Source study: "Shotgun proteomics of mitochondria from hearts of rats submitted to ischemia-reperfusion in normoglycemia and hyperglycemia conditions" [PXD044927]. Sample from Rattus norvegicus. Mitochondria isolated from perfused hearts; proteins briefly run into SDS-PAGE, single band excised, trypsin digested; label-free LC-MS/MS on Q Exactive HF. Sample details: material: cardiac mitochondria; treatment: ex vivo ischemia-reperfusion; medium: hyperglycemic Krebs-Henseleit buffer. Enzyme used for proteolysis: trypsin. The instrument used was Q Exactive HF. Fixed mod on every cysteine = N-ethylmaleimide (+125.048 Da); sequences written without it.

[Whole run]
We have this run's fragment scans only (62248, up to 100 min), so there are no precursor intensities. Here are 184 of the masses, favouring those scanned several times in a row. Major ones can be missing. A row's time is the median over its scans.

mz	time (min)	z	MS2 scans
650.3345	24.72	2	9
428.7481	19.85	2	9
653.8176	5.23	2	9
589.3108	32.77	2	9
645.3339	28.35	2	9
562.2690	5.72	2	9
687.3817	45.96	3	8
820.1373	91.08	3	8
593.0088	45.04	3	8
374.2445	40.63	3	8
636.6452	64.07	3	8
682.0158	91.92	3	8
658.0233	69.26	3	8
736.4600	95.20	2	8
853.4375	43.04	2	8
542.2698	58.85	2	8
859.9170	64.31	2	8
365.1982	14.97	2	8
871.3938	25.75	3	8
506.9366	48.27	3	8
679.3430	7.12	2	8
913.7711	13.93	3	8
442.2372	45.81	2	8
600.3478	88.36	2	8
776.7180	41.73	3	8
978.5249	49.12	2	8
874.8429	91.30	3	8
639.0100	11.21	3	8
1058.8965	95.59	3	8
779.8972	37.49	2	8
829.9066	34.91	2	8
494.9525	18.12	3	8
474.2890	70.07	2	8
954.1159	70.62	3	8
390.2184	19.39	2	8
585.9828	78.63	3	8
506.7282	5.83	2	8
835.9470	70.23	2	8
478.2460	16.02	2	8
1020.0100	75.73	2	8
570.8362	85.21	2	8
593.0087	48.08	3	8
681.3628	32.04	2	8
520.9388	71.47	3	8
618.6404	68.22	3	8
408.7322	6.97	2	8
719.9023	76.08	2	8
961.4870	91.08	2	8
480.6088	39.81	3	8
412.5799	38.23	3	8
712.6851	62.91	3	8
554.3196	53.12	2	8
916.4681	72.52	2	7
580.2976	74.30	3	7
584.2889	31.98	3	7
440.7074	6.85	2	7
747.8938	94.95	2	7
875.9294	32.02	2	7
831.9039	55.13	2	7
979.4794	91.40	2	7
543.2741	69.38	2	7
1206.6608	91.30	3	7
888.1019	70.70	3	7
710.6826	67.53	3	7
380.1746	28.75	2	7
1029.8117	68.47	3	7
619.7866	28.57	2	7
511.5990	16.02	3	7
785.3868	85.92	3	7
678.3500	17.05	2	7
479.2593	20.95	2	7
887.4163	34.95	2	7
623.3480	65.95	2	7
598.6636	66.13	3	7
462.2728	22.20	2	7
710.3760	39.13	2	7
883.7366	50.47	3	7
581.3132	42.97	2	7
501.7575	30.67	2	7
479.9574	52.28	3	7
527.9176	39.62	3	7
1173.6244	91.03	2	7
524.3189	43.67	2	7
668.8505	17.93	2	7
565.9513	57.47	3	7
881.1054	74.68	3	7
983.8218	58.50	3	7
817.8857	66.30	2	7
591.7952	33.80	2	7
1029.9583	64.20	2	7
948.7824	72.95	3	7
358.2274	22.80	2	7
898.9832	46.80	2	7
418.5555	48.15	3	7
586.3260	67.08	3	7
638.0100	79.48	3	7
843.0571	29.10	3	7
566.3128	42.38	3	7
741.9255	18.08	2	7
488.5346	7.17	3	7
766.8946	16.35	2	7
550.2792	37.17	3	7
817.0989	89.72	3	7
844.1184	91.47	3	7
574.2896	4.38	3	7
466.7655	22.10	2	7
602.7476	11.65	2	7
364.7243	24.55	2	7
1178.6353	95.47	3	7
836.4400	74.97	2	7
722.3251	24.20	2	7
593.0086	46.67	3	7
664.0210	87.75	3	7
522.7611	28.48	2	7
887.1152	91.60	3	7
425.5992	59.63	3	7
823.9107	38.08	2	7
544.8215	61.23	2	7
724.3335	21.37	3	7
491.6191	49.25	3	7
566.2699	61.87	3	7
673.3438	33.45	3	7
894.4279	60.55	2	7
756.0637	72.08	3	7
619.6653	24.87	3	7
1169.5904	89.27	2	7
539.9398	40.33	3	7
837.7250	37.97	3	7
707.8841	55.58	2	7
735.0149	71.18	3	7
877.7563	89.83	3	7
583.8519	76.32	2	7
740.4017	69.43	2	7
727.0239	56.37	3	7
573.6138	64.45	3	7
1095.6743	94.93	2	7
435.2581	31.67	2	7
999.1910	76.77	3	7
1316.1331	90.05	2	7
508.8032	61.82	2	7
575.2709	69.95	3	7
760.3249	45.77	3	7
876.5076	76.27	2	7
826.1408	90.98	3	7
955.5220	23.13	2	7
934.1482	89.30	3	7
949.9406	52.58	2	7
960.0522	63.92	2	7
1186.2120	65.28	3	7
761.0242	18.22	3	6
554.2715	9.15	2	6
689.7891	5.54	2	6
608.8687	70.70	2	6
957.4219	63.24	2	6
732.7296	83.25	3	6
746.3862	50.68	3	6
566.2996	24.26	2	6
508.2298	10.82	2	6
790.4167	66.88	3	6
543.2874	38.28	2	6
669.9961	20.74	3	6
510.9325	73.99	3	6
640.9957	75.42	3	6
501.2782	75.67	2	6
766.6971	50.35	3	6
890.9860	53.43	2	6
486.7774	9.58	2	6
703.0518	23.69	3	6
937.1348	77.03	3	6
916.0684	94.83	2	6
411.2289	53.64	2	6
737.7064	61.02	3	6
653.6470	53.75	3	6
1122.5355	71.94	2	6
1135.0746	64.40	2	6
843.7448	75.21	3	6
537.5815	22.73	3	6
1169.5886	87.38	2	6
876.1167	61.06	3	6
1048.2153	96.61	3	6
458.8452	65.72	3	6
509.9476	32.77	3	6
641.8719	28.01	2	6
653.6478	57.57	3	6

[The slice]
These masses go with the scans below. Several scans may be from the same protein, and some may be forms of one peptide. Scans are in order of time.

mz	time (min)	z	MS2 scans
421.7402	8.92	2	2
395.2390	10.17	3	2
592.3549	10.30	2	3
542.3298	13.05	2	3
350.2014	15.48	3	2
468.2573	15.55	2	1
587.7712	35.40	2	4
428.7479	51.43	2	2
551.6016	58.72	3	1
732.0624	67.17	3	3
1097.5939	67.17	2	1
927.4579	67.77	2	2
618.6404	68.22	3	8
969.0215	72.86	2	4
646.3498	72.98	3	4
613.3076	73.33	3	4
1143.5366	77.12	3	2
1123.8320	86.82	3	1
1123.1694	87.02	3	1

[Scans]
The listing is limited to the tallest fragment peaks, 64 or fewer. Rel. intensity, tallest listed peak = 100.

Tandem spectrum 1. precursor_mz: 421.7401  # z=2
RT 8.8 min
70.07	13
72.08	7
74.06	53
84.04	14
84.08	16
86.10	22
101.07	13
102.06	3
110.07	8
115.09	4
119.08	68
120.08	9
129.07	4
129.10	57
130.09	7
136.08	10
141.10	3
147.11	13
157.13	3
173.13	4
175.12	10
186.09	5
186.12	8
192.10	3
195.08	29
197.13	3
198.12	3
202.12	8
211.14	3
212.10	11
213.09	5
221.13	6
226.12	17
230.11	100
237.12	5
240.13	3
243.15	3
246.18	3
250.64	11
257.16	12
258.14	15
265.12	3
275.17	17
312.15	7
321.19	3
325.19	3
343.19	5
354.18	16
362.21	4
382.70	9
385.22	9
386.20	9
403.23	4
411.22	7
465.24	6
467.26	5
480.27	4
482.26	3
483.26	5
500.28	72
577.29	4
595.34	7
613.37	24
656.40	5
What each peak is:
m/z 70.07: P immonium
m/z 74.06: a1
m/z 84.04: Q-NH3 immonium
m/z 84.08: K-NH3 immonium
m/z 86.10: L/I immonium
m/z 101.07: Q immonium
m/z 129.10: y1-H2O
m/z 130.09: y1-NH3
m/z 147.11: y1
m/z 198.12: internal PQ-CO
m/z 202.12: a2
m/z 211.14: internal LP
m/z 212.10: b2-H2O
m/z 213.09: b2-NH3
m/z 226.12: internal PQ
m/z 230.11: b2
m/z 250.64: y4++
m/z 257.16: y2-H2O
m/z 258.14: y2-NH3
m/z 275.17: y2
m/z 325.19: b3-H2O
m/z 343.19: b3
m/z 354.18: internal PQQ
m/z 385.22: y3-H2O
m/z 386.20: y3-NH3
m/z 403.23: y3
m/z 467.26: internal QLPQ
m/z 483.26: y4-NH3
m/z 500.28: y4
m/z 613.37: y5
Putative peptide: TQLPQQK
Confidence in the match: firm, 99%
Alternatives: -

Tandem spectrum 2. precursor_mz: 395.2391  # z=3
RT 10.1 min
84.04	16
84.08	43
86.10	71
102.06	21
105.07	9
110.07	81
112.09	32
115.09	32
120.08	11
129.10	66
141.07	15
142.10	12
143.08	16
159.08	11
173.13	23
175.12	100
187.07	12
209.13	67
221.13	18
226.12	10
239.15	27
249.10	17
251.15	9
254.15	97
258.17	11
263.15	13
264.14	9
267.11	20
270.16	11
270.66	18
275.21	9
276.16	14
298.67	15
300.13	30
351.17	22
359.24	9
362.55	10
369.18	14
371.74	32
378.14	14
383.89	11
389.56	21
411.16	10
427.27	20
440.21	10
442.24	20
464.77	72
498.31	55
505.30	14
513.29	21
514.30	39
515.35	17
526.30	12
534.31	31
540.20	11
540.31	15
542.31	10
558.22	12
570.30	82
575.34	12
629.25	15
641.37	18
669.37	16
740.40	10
What each peak is:
m/z 84.04: E-H2O immonium
m/z 86.10: L/I immonium
m/z 102.06: E immonium
m/z 112.09: R-NH3 immonium
m/z 120.08: b2-NH3++
m/z 175.12: y1
m/z 239.15: b2-NH3
m/z 258.17: y4++
m/z 371.74: y7++
m/z 389.56: precursor-NH3+++
m/z 427.27: y3-NH3
m/z 442.24: b4
m/z 464.77: y9++
m/z 498.31: y4-NH3
m/z 505.30: b10++
m/z 515.35: y4
m/z 534.31: y10-NH3++
m/z 542.31: a6
m/z 570.30: b6
m/z 641.37: a7
m/z 669.37: b7
m/z 740.40: b8
Putative peptide: VRGEAGVALRR
Confidence in the match: firm, 99%
Alternatives: -

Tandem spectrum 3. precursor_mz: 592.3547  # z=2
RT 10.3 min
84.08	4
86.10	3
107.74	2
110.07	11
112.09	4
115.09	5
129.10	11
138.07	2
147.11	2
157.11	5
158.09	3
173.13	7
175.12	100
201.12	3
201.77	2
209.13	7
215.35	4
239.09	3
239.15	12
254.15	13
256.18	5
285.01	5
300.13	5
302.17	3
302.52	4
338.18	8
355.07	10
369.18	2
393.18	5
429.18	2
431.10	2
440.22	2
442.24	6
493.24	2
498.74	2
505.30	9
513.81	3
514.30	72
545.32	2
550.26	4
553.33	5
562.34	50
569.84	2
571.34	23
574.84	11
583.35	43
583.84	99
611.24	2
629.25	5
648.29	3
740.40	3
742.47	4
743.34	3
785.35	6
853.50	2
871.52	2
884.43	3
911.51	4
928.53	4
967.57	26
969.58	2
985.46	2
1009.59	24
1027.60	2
Same neutral mass as scan 2, in a different charge state and at about the same time. The peaks in common include scan 2's b4, b8, b10++ and y1.
What each peak is:
m/z 86.10: L/I immonium
m/z 112.09: R-NH3 immonium
m/z 157.11: y1-H2O
m/z 158.09: y1-NH3
m/z 175.12: y1
m/z 239.15: b2-NH3
m/z 256.18: b2
m/z 442.24: b4
m/z 505.30: b10++
m/z 583.35: precursor-H2O++
m/z 583.84: precursor-NH3++
m/z 740.40: b8
m/z 742.47: y7
m/z 911.51: y9-NH3
m/z 928.53: y9
m/z 1009.59: b10
Putative peptide: VRGEAGVALRR
Confidence in the match: firm, 99%
Alternatives: -

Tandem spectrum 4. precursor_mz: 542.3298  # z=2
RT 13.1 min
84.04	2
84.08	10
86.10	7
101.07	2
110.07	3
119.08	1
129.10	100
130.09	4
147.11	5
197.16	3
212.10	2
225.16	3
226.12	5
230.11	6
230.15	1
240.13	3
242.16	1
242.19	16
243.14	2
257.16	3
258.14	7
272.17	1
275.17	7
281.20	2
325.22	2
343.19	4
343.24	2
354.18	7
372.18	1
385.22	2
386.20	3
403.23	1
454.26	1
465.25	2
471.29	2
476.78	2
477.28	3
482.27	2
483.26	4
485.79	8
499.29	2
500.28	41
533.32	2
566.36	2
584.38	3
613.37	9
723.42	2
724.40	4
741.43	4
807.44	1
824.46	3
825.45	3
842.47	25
Compared with scan 1, this peptide measures about 241.18 Da heavier. Recurring here: scan 1's y1, y2, y3, y4 and y5. Shifted by that mass: scan 1's b2 to 471.29 (b4 here), b3 to 584.38 (b5 here).
What each peak is:
m/z 84.04: Q-NH3 immonium
m/z 84.08: K-NH3 immonium
m/z 86.10: L/I immonium
m/z 101.07: Q immonium
m/z 129.10: y1-H2O
m/z 130.09: y1-NH3
m/z 147.11: y1
m/z 212.10: internal TQ-H2O
m/z 225.16: b2-NH3
m/z 226.12: internal PQ
m/z 230.11: internal TQ
m/z 230.15: internal KT
m/z 242.19: b2
m/z 257.16: y2-H2O
m/z 258.14: y2-NH3
m/z 275.17: y2
m/z 325.22: b3-H2O
m/z 343.19: internal TQL
m/z 343.24: b3
m/z 354.18: internal PQQ
m/z 385.22: y3-H2O
m/z 386.20: y3-NH3
m/z 403.23: y3
m/z 454.26: b4-NH3
m/z 471.29: b4
m/z 476.78: y8-H2O++
m/z 477.28: y8-NH3++
m/z 482.27: y4-H2O
m/z 483.26: y4-NH3
m/z 485.79: y8++
m/z 500.28: y4
m/z 533.32: precursor-H2O++
m/z 566.36: b5-H2O
m/z 584.38: b5
m/z 613.37: y5
m/z 724.40: y6-NH3
m/z 741.43: y6
m/z 824.46: y7-H2O
m/z 825.45: y7-NH3
m/z 842.47: y7
Putative peptide: LKTQLPQQK
Confidence in the match: firm, 99%
Alternatives: -

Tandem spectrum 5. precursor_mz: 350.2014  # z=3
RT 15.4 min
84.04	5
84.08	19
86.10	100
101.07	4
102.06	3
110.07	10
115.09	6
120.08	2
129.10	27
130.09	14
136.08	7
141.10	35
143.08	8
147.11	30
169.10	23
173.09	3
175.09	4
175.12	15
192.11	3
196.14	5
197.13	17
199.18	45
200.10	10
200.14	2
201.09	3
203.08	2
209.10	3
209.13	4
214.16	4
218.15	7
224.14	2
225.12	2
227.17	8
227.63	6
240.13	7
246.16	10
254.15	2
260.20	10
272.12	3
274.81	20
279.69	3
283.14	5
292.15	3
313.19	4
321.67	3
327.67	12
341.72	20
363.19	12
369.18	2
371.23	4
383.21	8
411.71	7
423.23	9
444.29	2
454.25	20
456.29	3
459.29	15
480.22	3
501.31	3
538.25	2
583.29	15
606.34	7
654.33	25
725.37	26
What each peak is:
m/z 84.04: E-H2O immonium
m/z 86.10: L/I immonium
m/z 102.06: E immonium
m/z 110.07: H immonium
m/z 115.09: internal AA-CO
m/z 141.10: internal PA-CO
m/z 143.08: internal AA
m/z 169.10: internal PA
m/z 173.09: internal AE-CO
m/z 175.12: y1
m/z 192.11: y3++
m/z 199.18: a2
m/z 201.09: internal AE
m/z 209.10: internal AH
m/z 227.17: b2
m/z 227.63: y4++
m/z 240.13: internal PAA
m/z 246.16: y2
m/z 272.12: internal AAE
m/z 274.81: y8+++
m/z 283.14: y5-H2O++
m/z 292.15: y5++
m/z 327.67: y6++
m/z 363.19: y7++
m/z 369.18: internal PAAE
m/z 383.21: y3
m/z 411.71: y8++
m/z 454.25: y4
m/z 583.29: y5
m/z 654.33: y6
m/z 725.37: y7
Putative peptide: LLPAAEAHAR
Confidence in the match: firm, 99%
Alternatives: -

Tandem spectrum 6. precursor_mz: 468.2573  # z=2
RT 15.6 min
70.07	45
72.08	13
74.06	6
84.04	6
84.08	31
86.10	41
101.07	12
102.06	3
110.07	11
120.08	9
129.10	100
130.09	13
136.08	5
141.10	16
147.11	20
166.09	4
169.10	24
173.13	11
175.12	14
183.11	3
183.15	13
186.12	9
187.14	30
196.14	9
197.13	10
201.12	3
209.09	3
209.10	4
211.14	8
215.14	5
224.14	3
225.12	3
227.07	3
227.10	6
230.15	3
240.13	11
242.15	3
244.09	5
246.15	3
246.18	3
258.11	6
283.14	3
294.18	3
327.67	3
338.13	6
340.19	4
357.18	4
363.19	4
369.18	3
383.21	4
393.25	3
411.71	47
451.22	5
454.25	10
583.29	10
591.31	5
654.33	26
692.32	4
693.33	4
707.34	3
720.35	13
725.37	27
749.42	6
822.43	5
Against scan 5, this peptide measures about 113.08 Da lighter. Shared peaks include that scan's y3, y4, y5, y6, y6++, y7, y7++ and y8++.
What each peak is:
m/z 70.07: P immonium
m/z 84.04: E-H2O immonium
m/z 86.10: L/I immonium
m/z 102.06: E immonium
m/z 110.07: H immonium
m/z 175.12: y1
m/z 183.15: a2
m/z 211.14: b2
m/z 240.13: internal PAA
m/z 246.15: y2
m/z 327.67: y6++
m/z 363.19: y7++
m/z 369.18: internal PAAE
m/z 383.21: y3
m/z 411.71: y8++
m/z 454.25: y4
m/z 583.29: y5
m/z 654.33: y6
m/z 725.37: y7
Putative peptide: LPAAEAHAR
Confidence in the match: firm, 99%
Alternatives: -

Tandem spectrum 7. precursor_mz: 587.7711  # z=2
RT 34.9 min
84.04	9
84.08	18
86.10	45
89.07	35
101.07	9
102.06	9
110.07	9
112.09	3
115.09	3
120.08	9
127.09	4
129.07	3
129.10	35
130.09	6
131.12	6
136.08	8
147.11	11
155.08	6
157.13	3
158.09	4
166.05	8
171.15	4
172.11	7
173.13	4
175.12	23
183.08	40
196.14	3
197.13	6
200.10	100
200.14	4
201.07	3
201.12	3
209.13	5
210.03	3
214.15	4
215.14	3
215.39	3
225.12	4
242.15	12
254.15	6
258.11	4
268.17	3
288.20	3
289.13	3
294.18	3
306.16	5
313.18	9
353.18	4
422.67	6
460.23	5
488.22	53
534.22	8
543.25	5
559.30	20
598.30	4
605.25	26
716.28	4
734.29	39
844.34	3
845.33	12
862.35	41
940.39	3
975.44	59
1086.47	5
What each peak is:
m/z 84.04: E-H2O immonium
m/z 86.10: L/I immonium
m/z 101.07: Q immonium
m/z 102.06: E immonium
m/z 112.09: R-NH3 immonium
m/z 158.09: y1-NH3
m/z 172.11: a2
m/z 175.12: y1
m/z 183.08: b2-NH3
m/z 200.10: b2
m/z 214.15: internal QL-CO
m/z 242.15: internal QL
m/z 258.11: internal QE
m/z 289.13: y2-NH3
m/z 306.16: y2
m/z 313.18: b3
m/z 422.67: y6-H2O++
m/z 488.22: y7++
m/z 534.22: y3
m/z 543.25: y8-H2O++
m/z 605.25: y4
m/z 716.28: y5-H2O
m/z 734.29: y5
m/z 844.34: y6-H2O
m/z 845.33: y6-NH3
m/z 862.35: y6
m/z 975.44: y7
m/z 1086.47: y8-NH3
Putative peptide: AQLQEACMR
Confidence in the match: firm, 99%
Alternatives: -

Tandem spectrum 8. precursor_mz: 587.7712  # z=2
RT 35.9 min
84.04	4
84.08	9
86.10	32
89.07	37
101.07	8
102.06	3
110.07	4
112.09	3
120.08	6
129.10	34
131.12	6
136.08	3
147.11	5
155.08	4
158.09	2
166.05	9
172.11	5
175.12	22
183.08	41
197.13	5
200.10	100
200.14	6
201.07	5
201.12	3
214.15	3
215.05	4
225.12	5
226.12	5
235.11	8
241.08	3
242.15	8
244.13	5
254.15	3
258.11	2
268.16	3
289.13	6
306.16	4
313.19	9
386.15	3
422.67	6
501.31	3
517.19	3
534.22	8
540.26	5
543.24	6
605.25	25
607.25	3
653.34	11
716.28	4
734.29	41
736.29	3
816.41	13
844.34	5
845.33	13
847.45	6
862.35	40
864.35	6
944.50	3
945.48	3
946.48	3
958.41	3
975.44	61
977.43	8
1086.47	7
Same precursor as scan 7. Shared peaks include scan 7's b3, y1, y2, y3, y4, y5, y6 and y7.
What each peak is:
m/z 84.04: E-H2O immonium
m/z 86.10: L/I immonium
m/z 101.07: Q immonium
m/z 102.06: E immonium
m/z 112.09: R-NH3 immonium
m/z 158.09: y1-NH3
m/z 172.11: a2
m/z 175.12: y1
m/z 183.08: b2-NH3
m/z 200.10: b2
m/z 214.15: internal QL-CO
m/z 242.15: internal QL
m/z 258.11: internal QE
m/z 289.13: y2-NH3
m/z 306.16: y2
m/z 313.19: b3
m/z 422.67: y6-H2O++
m/z 517.19: y3-NH3
m/z 534.22: y3
m/z 543.24: y8-H2O++
m/z 605.25: y4
m/z 716.28: y5-H2O
m/z 734.29: y5
m/z 844.34: y6-H2O
m/z 845.33: y6-NH3
m/z 862.35: y6
m/z 958.41: y7-NH3
m/z 975.44: y7
m/z 1086.47: y8-NH3
Putative peptide: AQLQEACMR
Confidence in the match: firm, 99%
Alternatives: -

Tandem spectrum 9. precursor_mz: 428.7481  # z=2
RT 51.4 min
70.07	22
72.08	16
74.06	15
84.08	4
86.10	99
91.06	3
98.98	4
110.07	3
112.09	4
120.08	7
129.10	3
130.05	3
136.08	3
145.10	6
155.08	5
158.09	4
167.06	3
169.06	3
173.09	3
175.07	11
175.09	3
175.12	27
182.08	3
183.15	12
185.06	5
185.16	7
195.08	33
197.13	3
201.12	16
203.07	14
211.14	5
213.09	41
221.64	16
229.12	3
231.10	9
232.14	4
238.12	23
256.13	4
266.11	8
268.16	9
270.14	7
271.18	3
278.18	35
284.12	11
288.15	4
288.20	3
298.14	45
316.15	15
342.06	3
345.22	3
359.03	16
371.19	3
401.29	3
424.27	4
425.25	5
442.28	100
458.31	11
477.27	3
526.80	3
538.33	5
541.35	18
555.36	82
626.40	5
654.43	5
What each peak is:
m/z 70.07: P immonium
m/z 74.06: T immonium
m/z 86.10: L/I immonium
m/z 112.09: R-NH3 immonium
m/z 130.05: b1
m/z 145.10: internal TA-CO
m/z 155.08: internal PG
m/z 158.09: y1-NH3
m/z 173.09: internal TA
m/z 175.12: y1
m/z 213.09: b2-H2O
m/z 231.10: b2
m/z 268.16: internal PGL
m/z 270.14: internal TAP
m/z 271.18: y2-NH3
m/z 278.18: y5++
m/z 284.12: b3-H2O
m/z 288.20: y2
m/z 401.29: y3
m/z 458.31: y4
m/z 538.33: y5-NH3
m/z 555.36: y5
m/z 626.40: y6
Putative peptide: (ac)-STAPGLLR
Confidence in the match: firm, 99%
Alternatives: -

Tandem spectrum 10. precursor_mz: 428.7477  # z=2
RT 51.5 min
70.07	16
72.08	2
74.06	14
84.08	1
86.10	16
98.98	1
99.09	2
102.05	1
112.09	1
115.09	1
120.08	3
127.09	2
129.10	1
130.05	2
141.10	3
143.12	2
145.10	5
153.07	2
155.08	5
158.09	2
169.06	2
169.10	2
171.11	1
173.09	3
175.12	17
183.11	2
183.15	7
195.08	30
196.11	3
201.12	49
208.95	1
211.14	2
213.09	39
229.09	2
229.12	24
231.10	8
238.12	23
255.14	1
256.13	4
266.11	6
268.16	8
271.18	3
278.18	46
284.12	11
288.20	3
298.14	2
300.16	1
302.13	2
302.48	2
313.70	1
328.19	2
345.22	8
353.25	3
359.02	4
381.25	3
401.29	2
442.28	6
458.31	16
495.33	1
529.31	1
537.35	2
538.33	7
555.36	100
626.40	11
Same precursor as scan 9 and at about the same time. The peaks in common include scan 9's b2, y1, y2, y3, y4, y5, y5++ and y6.
What each peak is:
m/z 70.07: P immonium
m/z 74.06: T immonium
m/z 86.10: L/I immonium
m/z 102.05: a1
m/z 112.09: R-NH3 immonium
m/z 127.09: internal PG-CO
m/z 130.05: b1
m/z 141.10: internal AP-CO
m/z 143.12: internal GL-CO
m/z 145.10: internal TA-CO
m/z 155.08: internal PG
m/z 158.09: y1-NH3
m/z 169.10: internal AP
m/z 171.11: internal GL
m/z 173.09: internal TA
m/z 175.12: y1
m/z 213.09: b2-H2O
m/z 231.10: b2
m/z 268.16: internal PGL
m/z 271.18: y2-NH3
m/z 278.18: y5++
m/z 284.12: b3-H2O
m/z 288.20: y2
m/z 302.13: b3
m/z 313.70: y6++
m/z 381.25: internal PGLL
m/z 401.29: y3
m/z 458.31: y4
m/z 538.33: y5-NH3
m/z 555.36: y5
m/z 626.40: y6
Putative peptide: (ac)-STAPGLLR
Confidence in the match: firm, 99%
Alternatives: -

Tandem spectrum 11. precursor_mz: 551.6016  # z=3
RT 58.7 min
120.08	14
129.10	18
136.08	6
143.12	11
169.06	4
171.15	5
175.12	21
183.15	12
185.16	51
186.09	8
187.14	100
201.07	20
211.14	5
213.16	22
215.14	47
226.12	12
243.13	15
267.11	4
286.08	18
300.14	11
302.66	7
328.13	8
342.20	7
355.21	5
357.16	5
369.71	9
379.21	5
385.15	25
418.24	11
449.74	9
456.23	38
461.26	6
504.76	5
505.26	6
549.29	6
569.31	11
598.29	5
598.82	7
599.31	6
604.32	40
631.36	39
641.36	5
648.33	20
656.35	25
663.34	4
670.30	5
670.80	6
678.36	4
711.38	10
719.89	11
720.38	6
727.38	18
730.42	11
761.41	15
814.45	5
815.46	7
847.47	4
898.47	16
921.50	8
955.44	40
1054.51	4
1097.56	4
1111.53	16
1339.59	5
What each peak is:
m/z 175.12: y1
m/z 187.14: a2
m/z 215.14: b2
m/z 385.15: internal VCG
m/z 456.23: y4
m/z 569.31: y5
m/z 656.35: y6
m/z 670.30: y11++
m/z 670.80: y11++ isotope
m/z 727.38: y7
m/z 955.44: y8
m/z 1054.51: y9
m/z 1111.53: y10
m/z 1339.59: y11
Putative peptide: TLVCGVCASLGSHR
Confidence in the match: firm, 99%
Alternatives: -
Probable co-eluting peptide: GQDIKVPPPLPQFGR (3+), giving b2 186.09, y3 379.21, y5 604.32, b6 641.36, y7 814.45

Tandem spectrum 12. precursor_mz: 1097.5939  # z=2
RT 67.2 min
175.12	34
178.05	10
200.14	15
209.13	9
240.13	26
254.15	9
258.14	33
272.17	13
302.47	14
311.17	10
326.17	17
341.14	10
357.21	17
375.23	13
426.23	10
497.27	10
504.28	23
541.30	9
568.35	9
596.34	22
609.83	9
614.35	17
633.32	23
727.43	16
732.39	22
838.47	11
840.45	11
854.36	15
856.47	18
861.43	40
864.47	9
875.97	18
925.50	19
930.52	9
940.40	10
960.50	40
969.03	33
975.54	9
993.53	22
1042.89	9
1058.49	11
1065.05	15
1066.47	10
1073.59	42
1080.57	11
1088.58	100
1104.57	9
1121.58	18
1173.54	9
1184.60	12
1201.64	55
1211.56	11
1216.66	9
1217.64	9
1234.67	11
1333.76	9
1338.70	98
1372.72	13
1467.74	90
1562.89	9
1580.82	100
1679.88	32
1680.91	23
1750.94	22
What each peak is:
m/z 175.12: y1
m/z 240.13: b2-H2O
m/z 258.14: b2
m/z 357.21: internal SVAV
m/z 375.23: y3
m/z 426.23: b4-H2O
m/z 497.27: b9++
m/z 504.28: y4
m/z 596.34: b6-H2O
m/z 614.35: b6
m/z 633.32: y5
m/z 727.43: b7
m/z 732.39: y6
m/z 838.47: b8-H2O
m/z 840.45: y14++
m/z 856.47: b8
m/z 861.43: y7
m/z 875.97: y15++
m/z 925.50: y16++
m/z 960.50: y8
m/z 969.03: y17++
m/z 975.54: b9-H2O
m/z 993.53: b9
m/z 1073.59: y9
m/z 1088.58: precursor-H2O++
m/z 1104.57: b10-NH3
m/z 1121.58: b10
m/z 1184.60: y10-NH3
m/z 1201.64: y10
m/z 1216.66: b11-H2O
m/z 1217.64: b11-NH3
m/z 1234.67: b11
m/z 1333.76: b12
m/z 1338.70: y11
m/z 1467.74: y12
m/z 1580.82: y13
m/z 1679.88: y14
m/z 1750.94: y15
Putative peptide: EKSVAVLEHQLVEVEETVR
Confidence in the match: firm, 99%
Alternatives: -

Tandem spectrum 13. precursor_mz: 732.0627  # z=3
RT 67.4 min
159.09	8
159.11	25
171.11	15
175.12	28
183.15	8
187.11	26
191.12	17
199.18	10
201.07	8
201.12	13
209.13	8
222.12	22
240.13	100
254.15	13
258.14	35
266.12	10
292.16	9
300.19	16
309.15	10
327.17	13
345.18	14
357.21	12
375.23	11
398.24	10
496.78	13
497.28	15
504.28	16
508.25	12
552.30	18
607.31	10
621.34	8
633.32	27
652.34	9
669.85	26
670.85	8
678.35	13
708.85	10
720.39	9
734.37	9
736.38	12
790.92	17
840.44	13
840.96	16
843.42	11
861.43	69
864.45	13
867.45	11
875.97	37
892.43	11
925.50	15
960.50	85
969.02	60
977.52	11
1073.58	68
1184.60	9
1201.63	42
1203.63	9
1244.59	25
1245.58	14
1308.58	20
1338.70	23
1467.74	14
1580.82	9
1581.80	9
Same neutral mass as scan 12, at another charge and at about the same time. Shared peaks include that scan's y10, y11, y12, y13, y14++, y15++, y16++ and y17++.
What each peak is:
m/z 159.11: internal SV-CO
m/z 171.11: internal VA
m/z 175.12: y1
m/z 187.11: internal SV
m/z 201.12: internal TV
m/z 240.13: b2-H2O
m/z 258.14: b2
m/z 266.12: internal HQ
m/z 327.17: b3-H2O
m/z 345.18: b3
m/z 357.21: internal SVAV
m/z 375.23: y3
m/z 497.28: b9++
m/z 504.28: y4
m/z 508.25: internal LEHQ
m/z 552.30: b10-H2O++
m/z 633.32: y5
m/z 669.85: y11++
m/z 734.37: y12++
m/z 790.92: y13++
m/z 840.44: y14++
m/z 843.42: y7-H2O
m/z 861.43: y7
m/z 867.45: y15-NH3++
m/z 875.97: y15++
m/z 925.50: y16++
m/z 960.50: y8
m/z 969.02: y17++
m/z 1073.58: y9
m/z 1184.60: y10-NH3
m/z 1201.63: y10
m/z 1338.70: y11
m/z 1467.74: y12
m/z 1580.82: y13
Putative peptide: EKSVAVLEHQLVEVEETVR
Confidence in the match: firm, 99%
Alternatives: -

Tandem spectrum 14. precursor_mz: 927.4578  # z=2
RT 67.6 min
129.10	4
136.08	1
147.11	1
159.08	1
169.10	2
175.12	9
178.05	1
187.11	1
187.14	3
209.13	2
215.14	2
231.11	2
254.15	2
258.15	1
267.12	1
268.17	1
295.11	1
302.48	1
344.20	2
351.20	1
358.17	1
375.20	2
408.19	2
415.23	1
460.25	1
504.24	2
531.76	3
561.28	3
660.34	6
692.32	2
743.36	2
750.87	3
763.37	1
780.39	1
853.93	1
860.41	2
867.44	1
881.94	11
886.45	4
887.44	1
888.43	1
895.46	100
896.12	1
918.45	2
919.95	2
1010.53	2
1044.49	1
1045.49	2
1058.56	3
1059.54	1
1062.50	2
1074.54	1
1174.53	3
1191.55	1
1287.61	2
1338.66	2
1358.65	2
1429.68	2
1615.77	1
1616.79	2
What each peak is:
m/z 175.12: y1
m/z 231.11: b2-CH4SO
m/z 267.12: a2
m/z 295.11: b2
m/z 344.20: b3-CH4SO
m/z 358.17: y3-NH3
m/z 375.20: y3
m/z 408.19: b3
m/z 415.23: b4-CH4SO
m/z 504.24: y4
m/z 531.76: y9++
m/z 660.34: y5
m/z 780.39: y14++
m/z 853.93: y15++
m/z 895.46: precursor-CH4SO++
m/z 918.45: precursor-H2O++
m/z 1044.49: y9-H2O
m/z 1045.49: y9-NH3
m/z 1062.50: y9
m/z 1174.53: y10-NH3
m/z 1191.55: y10
m/z 1287.61: y11-NH3
m/z 1358.65: y12-NH3
m/z 1429.68: y13-NH3
Putative peptide: M(ox)FLAALESSLDREAER
Confidence in the match: firm, 99%
Alternatives: -

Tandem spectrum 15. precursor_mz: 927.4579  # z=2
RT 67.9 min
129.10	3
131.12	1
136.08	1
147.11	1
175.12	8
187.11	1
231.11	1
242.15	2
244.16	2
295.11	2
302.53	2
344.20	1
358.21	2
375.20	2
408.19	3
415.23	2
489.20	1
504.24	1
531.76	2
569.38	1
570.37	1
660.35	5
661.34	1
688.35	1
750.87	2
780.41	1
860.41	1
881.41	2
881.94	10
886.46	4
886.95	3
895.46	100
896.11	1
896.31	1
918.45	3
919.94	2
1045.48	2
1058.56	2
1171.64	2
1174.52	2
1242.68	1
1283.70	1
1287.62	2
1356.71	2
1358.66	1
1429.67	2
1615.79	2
The same precursor as scan 14 and at about the same time. Shared peaks include that scan's b2, b3, y1, y3, y4, y5, y9++ and y14++.
What each peak is:
m/z 175.12: y1
m/z 231.11: b2-CH4SO
m/z 295.11: b2
m/z 344.20: b3-CH4SO
m/z 375.20: y3
m/z 408.19: b3
m/z 415.23: b4-CH4SO
m/z 504.24: y4
m/z 531.76: y9++
m/z 660.35: y5
m/z 688.35: y12++
m/z 780.41: y14++
m/z 895.46: precursor-CH4SO++
m/z 918.45: precursor-H2O++
m/z 1045.48: y9-NH3
m/z 1174.52: y10-NH3
m/z 1287.62: y11-NH3
m/z 1358.66: y12-NH3
m/z 1429.67: y13-NH3
m/z 1615.79: b15-CH4SO
Putative peptide: M(ox)FLAALESSLDREAER
Confidence in the match: firm, 99%
Alternatives: -

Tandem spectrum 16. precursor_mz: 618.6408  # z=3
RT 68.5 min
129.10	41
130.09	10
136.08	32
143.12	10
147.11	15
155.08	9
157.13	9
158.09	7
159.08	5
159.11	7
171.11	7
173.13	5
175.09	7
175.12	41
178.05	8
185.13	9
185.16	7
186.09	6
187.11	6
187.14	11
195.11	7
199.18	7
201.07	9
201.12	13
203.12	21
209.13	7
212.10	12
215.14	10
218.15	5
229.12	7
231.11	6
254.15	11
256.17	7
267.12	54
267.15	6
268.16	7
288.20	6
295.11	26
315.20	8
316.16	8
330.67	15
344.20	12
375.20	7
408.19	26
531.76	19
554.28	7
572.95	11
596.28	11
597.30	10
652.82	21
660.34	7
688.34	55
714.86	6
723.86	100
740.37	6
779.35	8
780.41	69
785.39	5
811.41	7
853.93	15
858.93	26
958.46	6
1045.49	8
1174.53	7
The same neutral mass as scan 14, at another charge. Shared peaks include scan 14's b2, b3, y1, y3, y5, y9++, y14++ and y15++.
What each peak is:
m/z 157.13: internal LA-CO
m/z 158.09: y1-NH3
m/z 173.13: internal SL-CO
m/z 175.12: y1
m/z 185.13: internal LA
m/z 201.12: internal SL
m/z 229.12: internal LD
m/z 231.11: b2-CH4SO
m/z 256.17: internal LAA
m/z 267.12: a2
m/z 295.11: b2
m/z 330.67: y5++
m/z 344.20: b3-CH4SO
m/z 375.20: y3
m/z 408.19: b3
m/z 531.76: y9++
m/z 596.28: y10++
m/z 597.30: precursor-CH4SO+++
m/z 652.82: y11++
m/z 660.34: y5
m/z 688.34: y12++
m/z 714.86: y13-H2O++
m/z 723.86: y13++
m/z 780.41: y14++
m/z 853.93: y15++
m/z 958.46: y8-NH3
m/z 1045.49: y9-NH3
m/z 1174.53: y10-NH3
Putative peptide: M(ox)FLAALESSLDREAER
Confidence in the match: firm, 99%
Alternatives: -

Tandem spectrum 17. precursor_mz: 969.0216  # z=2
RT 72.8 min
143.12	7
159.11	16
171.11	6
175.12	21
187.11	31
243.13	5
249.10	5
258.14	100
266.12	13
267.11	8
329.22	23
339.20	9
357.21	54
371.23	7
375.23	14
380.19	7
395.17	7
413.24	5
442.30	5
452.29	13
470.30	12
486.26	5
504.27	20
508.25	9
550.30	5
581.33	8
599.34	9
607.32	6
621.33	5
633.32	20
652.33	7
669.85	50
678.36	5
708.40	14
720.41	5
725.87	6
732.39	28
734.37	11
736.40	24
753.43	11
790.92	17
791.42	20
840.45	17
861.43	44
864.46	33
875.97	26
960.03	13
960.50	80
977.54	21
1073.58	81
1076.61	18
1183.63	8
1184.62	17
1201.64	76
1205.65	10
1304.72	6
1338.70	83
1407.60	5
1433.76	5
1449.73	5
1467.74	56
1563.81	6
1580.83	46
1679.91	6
Relative to scan 13, this peptide measures about 257.14 Da lighter. Shared peaks include that scan's y11, y11++, y12, y12++, y13, y13++, y14++ and y15++.
What each peak is:
m/z 143.12: internal VA-CO
m/z 159.11: a2
m/z 171.11: internal VA
m/z 175.12: y1
m/z 187.11: b2
m/z 243.13: internal LE
m/z 249.10: internal EH-H2O
m/z 258.14: b3
m/z 266.12: internal HQ
m/z 267.11: internal EH
m/z 329.22: a4
m/z 339.20: b4-H2O
m/z 357.21: b4
m/z 375.23: y3
m/z 380.19: internal LEH
m/z 395.17: internal EHQ
m/z 413.24: internal AVLE
m/z 442.30: a5
m/z 452.29: b5-H2O
m/z 470.30: b5
m/z 504.27: y4
m/z 508.25: internal LEHQ
m/z 581.33: b6-H2O
m/z 599.34: b6
m/z 633.32: y5
m/z 669.85: y11++
m/z 708.40: a7
m/z 725.87: y12-NH3++
m/z 732.39: y6
m/z 734.37: y12++
m/z 736.40: b7
m/z 790.92: y13++
m/z 791.42: y13++ isotope
m/z 840.45: y14++
m/z 861.43: y7
m/z 864.46: b8
m/z 875.97: y15++
m/z 960.50: y8
m/z 977.54: b9
m/z 1073.58: y9
m/z 1076.61: b10
m/z 1183.63: y10-H2O
m/z 1184.62: y10-NH3
m/z 1201.64: y10
m/z 1205.65: b11
m/z 1304.72: b12
m/z 1338.70: y11
m/z 1433.76: b13
m/z 1449.73: y12-H2O
m/z 1467.74: y12
m/z 1563.81: y13-NH3
m/z 1580.83: y13
Putative peptide: SVAVLEHQLVEVEETVR
Confidence in the match: firm, 99%
Alternatives: -

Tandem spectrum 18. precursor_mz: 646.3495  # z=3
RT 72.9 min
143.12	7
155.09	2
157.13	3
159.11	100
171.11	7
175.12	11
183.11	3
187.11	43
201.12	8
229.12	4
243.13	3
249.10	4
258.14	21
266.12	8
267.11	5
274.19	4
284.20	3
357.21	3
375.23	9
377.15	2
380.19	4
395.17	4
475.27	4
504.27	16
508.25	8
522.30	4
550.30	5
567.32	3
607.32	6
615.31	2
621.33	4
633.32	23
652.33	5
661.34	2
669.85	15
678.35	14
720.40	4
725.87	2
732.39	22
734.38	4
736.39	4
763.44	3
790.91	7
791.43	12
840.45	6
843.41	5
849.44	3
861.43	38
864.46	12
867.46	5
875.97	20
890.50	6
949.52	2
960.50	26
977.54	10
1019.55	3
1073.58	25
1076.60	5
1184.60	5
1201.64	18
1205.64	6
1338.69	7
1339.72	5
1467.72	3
The same neutral mass as scan 17, at another charge and at about the same time. Shared peaks include that scan's y9, y10, y11, y11++, y12++, y13++, y14++ and y15++.
What each peak is:
m/z 143.12: internal VA-CO
m/z 159.11: a2
m/z 171.11: internal VA
m/z 175.12: y1
m/z 183.11: internal TV-H2O
m/z 187.11: b2
m/z 201.12: internal TV
m/z 229.12: internal VE
m/z 243.13: internal LE
m/z 249.10: internal EH-H2O
m/z 258.14: b3
m/z 266.12: internal HQ
m/z 267.11: internal EH
m/z 274.19: y2
m/z 284.20: internal AVL
m/z 357.21: b4
m/z 375.23: y3
m/z 377.15: internal EHQ-H2O
m/z 380.19: internal LEH
m/z 395.17: internal EHQ
m/z 504.27: y4
m/z 508.25: internal LEHQ
m/z 615.31: y5-H2O
m/z 633.32: y5
m/z 661.34: y11-NH3++
m/z 669.85: y11++
m/z 725.87: y12-NH3++
m/z 732.39: y6
m/z 734.38: y12++
m/z 736.39: b7
m/z 790.91: y13++
m/z 840.45: y14++
m/z 843.41: y7-H2O
m/z 861.43: y7
m/z 864.46: b8
m/z 867.46: y15-NH3++
m/z 875.97: y15++
m/z 960.50: y8
m/z 977.54: b9
m/z 1073.58: y9
m/z 1076.60: b10
m/z 1184.60: y10-NH3
m/z 1201.64: y10
m/z 1205.64: b11
m/z 1338.69: y11
Putative peptide: SVAVLEHQLVEVEETVR
Confidence in the match: firm, 99%
Alternatives: -

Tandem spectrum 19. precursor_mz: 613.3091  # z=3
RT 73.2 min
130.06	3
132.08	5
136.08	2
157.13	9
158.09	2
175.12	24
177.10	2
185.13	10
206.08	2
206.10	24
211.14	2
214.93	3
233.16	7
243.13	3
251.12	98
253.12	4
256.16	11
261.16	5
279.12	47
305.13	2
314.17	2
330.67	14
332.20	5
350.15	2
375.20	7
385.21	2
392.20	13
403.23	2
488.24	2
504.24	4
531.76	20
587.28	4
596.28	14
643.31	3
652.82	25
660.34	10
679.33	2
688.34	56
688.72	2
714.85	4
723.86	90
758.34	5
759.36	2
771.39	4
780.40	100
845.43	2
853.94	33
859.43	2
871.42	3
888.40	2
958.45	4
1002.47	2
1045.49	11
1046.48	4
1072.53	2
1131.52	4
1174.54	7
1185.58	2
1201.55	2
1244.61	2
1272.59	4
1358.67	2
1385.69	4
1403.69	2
Against scan 16, this peptide measures about 16.00 Da lighter. Recurring here: that scan's y5++, y9++, y10++, y11++, y12++, y13++, y14++ and y15++. Moved by the same mass: scan 16's b2 to 279.12, b3 to 392.20.
What each peak is:
m/z 157.13: internal LA-CO
m/z 158.09: y1-NH3
m/z 175.12: y1
m/z 185.13: internal LA
m/z 233.16: internal FL-CO
m/z 243.13: internal LE
m/z 251.12: a2
m/z 256.16: internal LAA
m/z 261.16: internal FL
m/z 279.12: b2
m/z 314.17: internal ALE
m/z 330.67: y5++
m/z 332.20: internal FLA
m/z 375.20: y3
m/z 385.21: internal AALE
m/z 392.20: b3
m/z 403.23: internal FLAA
m/z 488.24: y8++
m/z 504.24: y4
m/z 531.76: y9++
m/z 587.28: y10-H2O++
m/z 596.28: y10++
m/z 643.31: y5-NH3
m/z 652.82: y11++
m/z 660.34: y5
m/z 679.33: y12-H2O++
m/z 688.34: y12++
m/z 714.85: y13-H2O++
m/z 723.86: y13++
m/z 758.34: y6-NH3
m/z 771.39: y14-H2O++
m/z 780.40: y14++
m/z 853.94: y15++
m/z 871.42: y7-NH3
m/z 958.45: y8-NH3
m/z 1045.49: y9-NH3
m/z 1174.54: y10-NH3
Putative peptide: MFLAALESSLDREAER
Confidence in the match: firm, 99%
Alternatives: -

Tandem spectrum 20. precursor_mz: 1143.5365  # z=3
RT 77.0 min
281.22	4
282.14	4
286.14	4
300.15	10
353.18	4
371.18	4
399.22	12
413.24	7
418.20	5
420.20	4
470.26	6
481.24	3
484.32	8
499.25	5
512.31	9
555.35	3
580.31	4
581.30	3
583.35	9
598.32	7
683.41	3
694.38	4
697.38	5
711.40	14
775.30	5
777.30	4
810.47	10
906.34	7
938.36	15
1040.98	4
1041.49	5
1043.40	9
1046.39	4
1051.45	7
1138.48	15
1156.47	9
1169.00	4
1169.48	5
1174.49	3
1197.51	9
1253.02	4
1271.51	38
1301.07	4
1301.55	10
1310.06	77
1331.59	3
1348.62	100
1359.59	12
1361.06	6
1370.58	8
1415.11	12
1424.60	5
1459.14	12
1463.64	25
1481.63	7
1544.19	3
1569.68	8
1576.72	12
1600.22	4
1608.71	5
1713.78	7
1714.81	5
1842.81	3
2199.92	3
What each peak is:
m/z 282.14: internal EGL-H2O
m/z 286.14: internal VEG
m/z 300.15: internal EGL
m/z 399.22: b4
m/z 418.20: y3
m/z 420.20: internal PQGH
m/z 512.31: b5
m/z 555.35: a6
m/z 583.35: b6
m/z 683.41: a7
m/z 694.38: b7-NH3
m/z 711.40: b7
m/z 775.30: y5
m/z 777.30: internal PQGHCE
m/z 810.47: b8
m/z 938.36: y6
m/z 1040.98: b18++
m/z 1041.49: b18++ isotope
m/z 1051.45: y7
m/z 1138.48: y8
m/z 1169.00: y17++
m/z 1197.51: y18++
m/z 1253.02: y19-NH3++
m/z 1301.07: y20-H2O++
m/z 1301.55: y20-NH3++
m/z 1310.06: y20++
m/z 1331.59: y10-NH3
m/z 1348.62: y10
m/z 1359.59: y21++
m/z 1415.11: y22-NH3++
m/z 1459.14: y23++
m/z 1463.64: y11
m/z 1544.19: y25++
m/z 1576.72: y12
m/z 1600.22: y26-NH3++
m/z 1608.71: y26++
m/z 1713.78: y13
m/z 1842.81: y14
m/z 2199.92: y16
Putative peptide: LVEGLAQVPQGHCEEHLDPLSIYCEQDR
Confidence in the match: firm, 99%
Alternatives: -

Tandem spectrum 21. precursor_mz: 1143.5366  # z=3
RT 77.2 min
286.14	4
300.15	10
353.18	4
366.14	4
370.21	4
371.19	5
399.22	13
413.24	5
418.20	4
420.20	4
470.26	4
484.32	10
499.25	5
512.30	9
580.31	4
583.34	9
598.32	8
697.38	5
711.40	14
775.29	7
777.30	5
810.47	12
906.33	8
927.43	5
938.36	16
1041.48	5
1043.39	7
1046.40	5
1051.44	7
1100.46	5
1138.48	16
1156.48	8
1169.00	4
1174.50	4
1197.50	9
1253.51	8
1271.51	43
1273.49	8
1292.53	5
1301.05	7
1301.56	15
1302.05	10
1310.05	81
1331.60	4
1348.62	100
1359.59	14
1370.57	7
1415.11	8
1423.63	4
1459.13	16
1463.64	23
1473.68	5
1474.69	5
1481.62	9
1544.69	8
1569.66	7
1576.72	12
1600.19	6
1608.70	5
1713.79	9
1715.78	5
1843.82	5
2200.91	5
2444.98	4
Same precursor as scan 20 and at about the same time. The peaks in common include scan 20's y12, y13, y17++, y18++, y20++, y21++, y23++ and y26++.
What each peak is:
m/z 286.14: internal VEG
m/z 300.15: internal EGL
m/z 370.21: internal GLAQ
m/z 371.19: internal EGLA
m/z 399.22: b4
m/z 418.20: y3
m/z 420.20: internal PQGH
m/z 512.30: b5
m/z 583.34: b6
m/z 711.40: b7
m/z 777.30: internal PQGHCE
m/z 810.47: b8
m/z 938.36: y6
m/z 1051.44: y7
m/z 1100.46: y16++
m/z 1138.48: y8
m/z 1169.00: y17++
m/z 1197.50: y18++
m/z 1301.05: y20-H2O++
m/z 1301.56: y20-H2O++ isotope
m/z 1310.05: y20++
m/z 1331.60: y10-NH3
m/z 1348.62: y10
m/z 1359.59: y21++
m/z 1415.11: y22-NH3++
m/z 1423.63: y22++
m/z 1459.13: y23++
m/z 1463.64: y11
m/z 1576.72: y12
m/z 1600.19: y26-NH3++
m/z 1608.70: y26++
m/z 1713.79: y13
m/z 1715.78: b15
Putative peptide: LVEGLAQVPQGHCEEHLDPLSIYCEQDR
Confidence in the match: firm, 99%
Alternatives: -

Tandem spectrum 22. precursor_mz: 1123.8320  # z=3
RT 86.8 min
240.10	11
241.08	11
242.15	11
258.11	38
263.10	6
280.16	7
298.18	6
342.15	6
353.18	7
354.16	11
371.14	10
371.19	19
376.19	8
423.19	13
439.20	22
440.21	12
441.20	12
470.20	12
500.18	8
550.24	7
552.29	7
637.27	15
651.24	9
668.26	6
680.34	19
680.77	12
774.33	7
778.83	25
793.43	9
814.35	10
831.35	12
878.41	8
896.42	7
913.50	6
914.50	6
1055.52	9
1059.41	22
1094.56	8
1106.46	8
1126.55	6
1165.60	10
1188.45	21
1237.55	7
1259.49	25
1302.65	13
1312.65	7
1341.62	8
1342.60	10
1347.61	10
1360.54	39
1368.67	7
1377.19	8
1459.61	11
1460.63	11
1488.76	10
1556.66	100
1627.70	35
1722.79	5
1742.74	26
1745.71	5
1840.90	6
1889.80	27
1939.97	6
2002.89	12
What each peak is:
m/z 240.10: b2-H2O
m/z 241.08: b2-NH3
m/z 242.15: internal LQ
m/z 258.11: b2
m/z 263.10: internal FD
m/z 280.16: internal PVT-H2O
m/z 298.18: internal PVT
m/z 342.15: internal LC
m/z 353.18: b3-H2O
m/z 354.16: b3-NH3
m/z 371.19: b3
m/z 376.19: internal LFD
m/z 439.20: internal CPL
m/z 440.21: b4-H2O
m/z 441.20: b4-NH3
m/z 470.20: internal CLQ
m/z 550.24: y3
m/z 552.29: internal PLCL
m/z 637.27: y4
m/z 680.34: internal PLCLQ
m/z 680.77: y10++
m/z 774.33: y5
m/z 778.83: y12++
m/z 793.43: internal PLCLQL
m/z 814.35: y13++
m/z 831.35: y6
m/z 878.41: b7-H2O
m/z 896.42: b7
m/z 1059.41: y7
m/z 1106.46: b8-H2O
m/z 1188.45: y8
m/z 1237.55: b9
m/z 1259.49: y9
m/z 1341.62: y21++
m/z 1347.61: b10-H2O
m/z 1360.54: y10
m/z 1459.61: y11
m/z 1556.66: y12
m/z 1627.70: y13
m/z 1722.79: b13-H2O
m/z 1742.74: y14
m/z 1889.80: y15
m/z 2002.89: y16
Putative peptide: QELSCPLCLQLFDAPVTAECGHSFCR picked at isotope +2
Confidence in the match: firm, 99%
Alternatives: -

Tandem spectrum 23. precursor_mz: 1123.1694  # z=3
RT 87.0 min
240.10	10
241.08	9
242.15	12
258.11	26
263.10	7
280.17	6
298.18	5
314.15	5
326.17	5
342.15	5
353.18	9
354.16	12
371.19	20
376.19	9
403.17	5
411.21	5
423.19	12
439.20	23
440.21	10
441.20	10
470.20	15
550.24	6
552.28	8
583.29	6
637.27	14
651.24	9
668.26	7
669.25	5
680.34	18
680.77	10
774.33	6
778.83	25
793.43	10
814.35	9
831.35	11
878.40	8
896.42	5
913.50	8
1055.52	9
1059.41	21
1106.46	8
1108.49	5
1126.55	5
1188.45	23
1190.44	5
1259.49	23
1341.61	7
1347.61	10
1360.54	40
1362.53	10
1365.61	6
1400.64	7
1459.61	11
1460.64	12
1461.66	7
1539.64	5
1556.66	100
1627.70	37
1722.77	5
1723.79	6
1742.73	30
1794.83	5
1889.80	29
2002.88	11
What each peak is:
m/z 240.10: b2-H2O
m/z 241.08: b2-NH3
m/z 242.15: internal LQ
m/z 258.11: b2
m/z 263.10: internal FD
m/z 280.17: internal PVT-H2O
m/z 298.18: internal PVT
m/z 314.15: internal LC-CO
m/z 342.15: internal LC
m/z 353.18: b3-H2O
m/z 354.16: b3-NH3
m/z 371.19: b3
m/z 376.19: internal LFD
m/z 403.17: y2
m/z 439.20: internal CPL
m/z 440.21: b4-H2O
m/z 441.20: b4-NH3
m/z 470.20: internal CLQ
m/z 550.24: y3
m/z 552.28: internal PLCL
m/z 583.29: internal LCLQ
m/z 637.27: y4
m/z 668.26: b5-H2O
m/z 669.25: b5-NH3
m/z 680.34: internal PLCLQ
m/z 680.77: y10++
m/z 774.33: y5
m/z 778.83: y12++
m/z 793.43: internal PLCLQL
m/z 814.35: y13++
m/z 831.35: y6
m/z 878.40: b7-H2O
m/z 896.42: b7
m/z 1059.41: y7
m/z 1106.46: b8-H2O
m/z 1188.45: y8
m/z 1259.49: y9
m/z 1341.61: y21++
m/z 1347.61: b10-H2O
m/z 1360.54: y10
m/z 1365.61: b10
m/z 1459.61: y11
m/z 1461.66: b11-NH3
m/z 1539.64: y12-NH3
m/z 1556.66: y12
m/z 1627.70: y13
m/z 1722.77: b13-H2O
m/z 1742.73: y14
m/z 1889.80: y15
m/z 2002.88: y16
Putative peptide: QELSCPLCLQLFDAPVTAECGHSFCR
Confidence in the match: firm, 99%
Alternatives: -

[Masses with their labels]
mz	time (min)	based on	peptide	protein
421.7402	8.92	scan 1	TQLPQQK	Trim72
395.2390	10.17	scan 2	VRGEAGVALRR	Trim72
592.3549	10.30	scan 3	VRGEAGVALRR	Trim72
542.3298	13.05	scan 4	LKTQLPQQK	Trim72
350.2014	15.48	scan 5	LLPAAEAHAR	Trim72
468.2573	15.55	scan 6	LPAAEAHAR	Trim72
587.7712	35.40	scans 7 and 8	AQLQEACMR	Trim72
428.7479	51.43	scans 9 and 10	(ac)-STAPGLLR	Trim72
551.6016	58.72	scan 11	TLVCGVCASLGSHR	Trim72
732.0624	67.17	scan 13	EKSVAVLEHQLVEVEETVR	Trim72
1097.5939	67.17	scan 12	EKSVAVLEHQLVEVEETVR	Trim72
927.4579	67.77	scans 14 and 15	M(ox)FLAALESSLDREAER	Trim72
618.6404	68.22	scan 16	M(ox)FLAALESSLDREAER	Trim72
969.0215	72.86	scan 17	SVAVLEHQLVEVEETVR	Trim72
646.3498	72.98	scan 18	SVAVLEHQLVEVEETVR	Trim72
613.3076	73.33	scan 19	MFLAALESSLDREAER	Trim72
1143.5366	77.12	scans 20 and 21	LVEGLAQVPQGHCEEHLDPLSIYCEQDR	Trim72
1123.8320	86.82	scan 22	QELSCPLCLQLFDAPVTAECGHSFCR picked at isotope +2	Trim72
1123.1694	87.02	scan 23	QELSCPLCLQLFDAPVTAECGHSFCR	Trim72

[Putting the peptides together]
- Scans 1, 2, 3, 4, 5, 6, 7, 8, 9, 10, 11, 12, 13, 14, 15, 16, 17, 18, 19, 20, 21, 22 and 23: 13 peptides of Tripartite motif-containing protein 72 (Trim72, A0JPQ4). These scans cover residues 2-35, 74-115, 119-146, 148-166 and 181-207 of its 477 residues.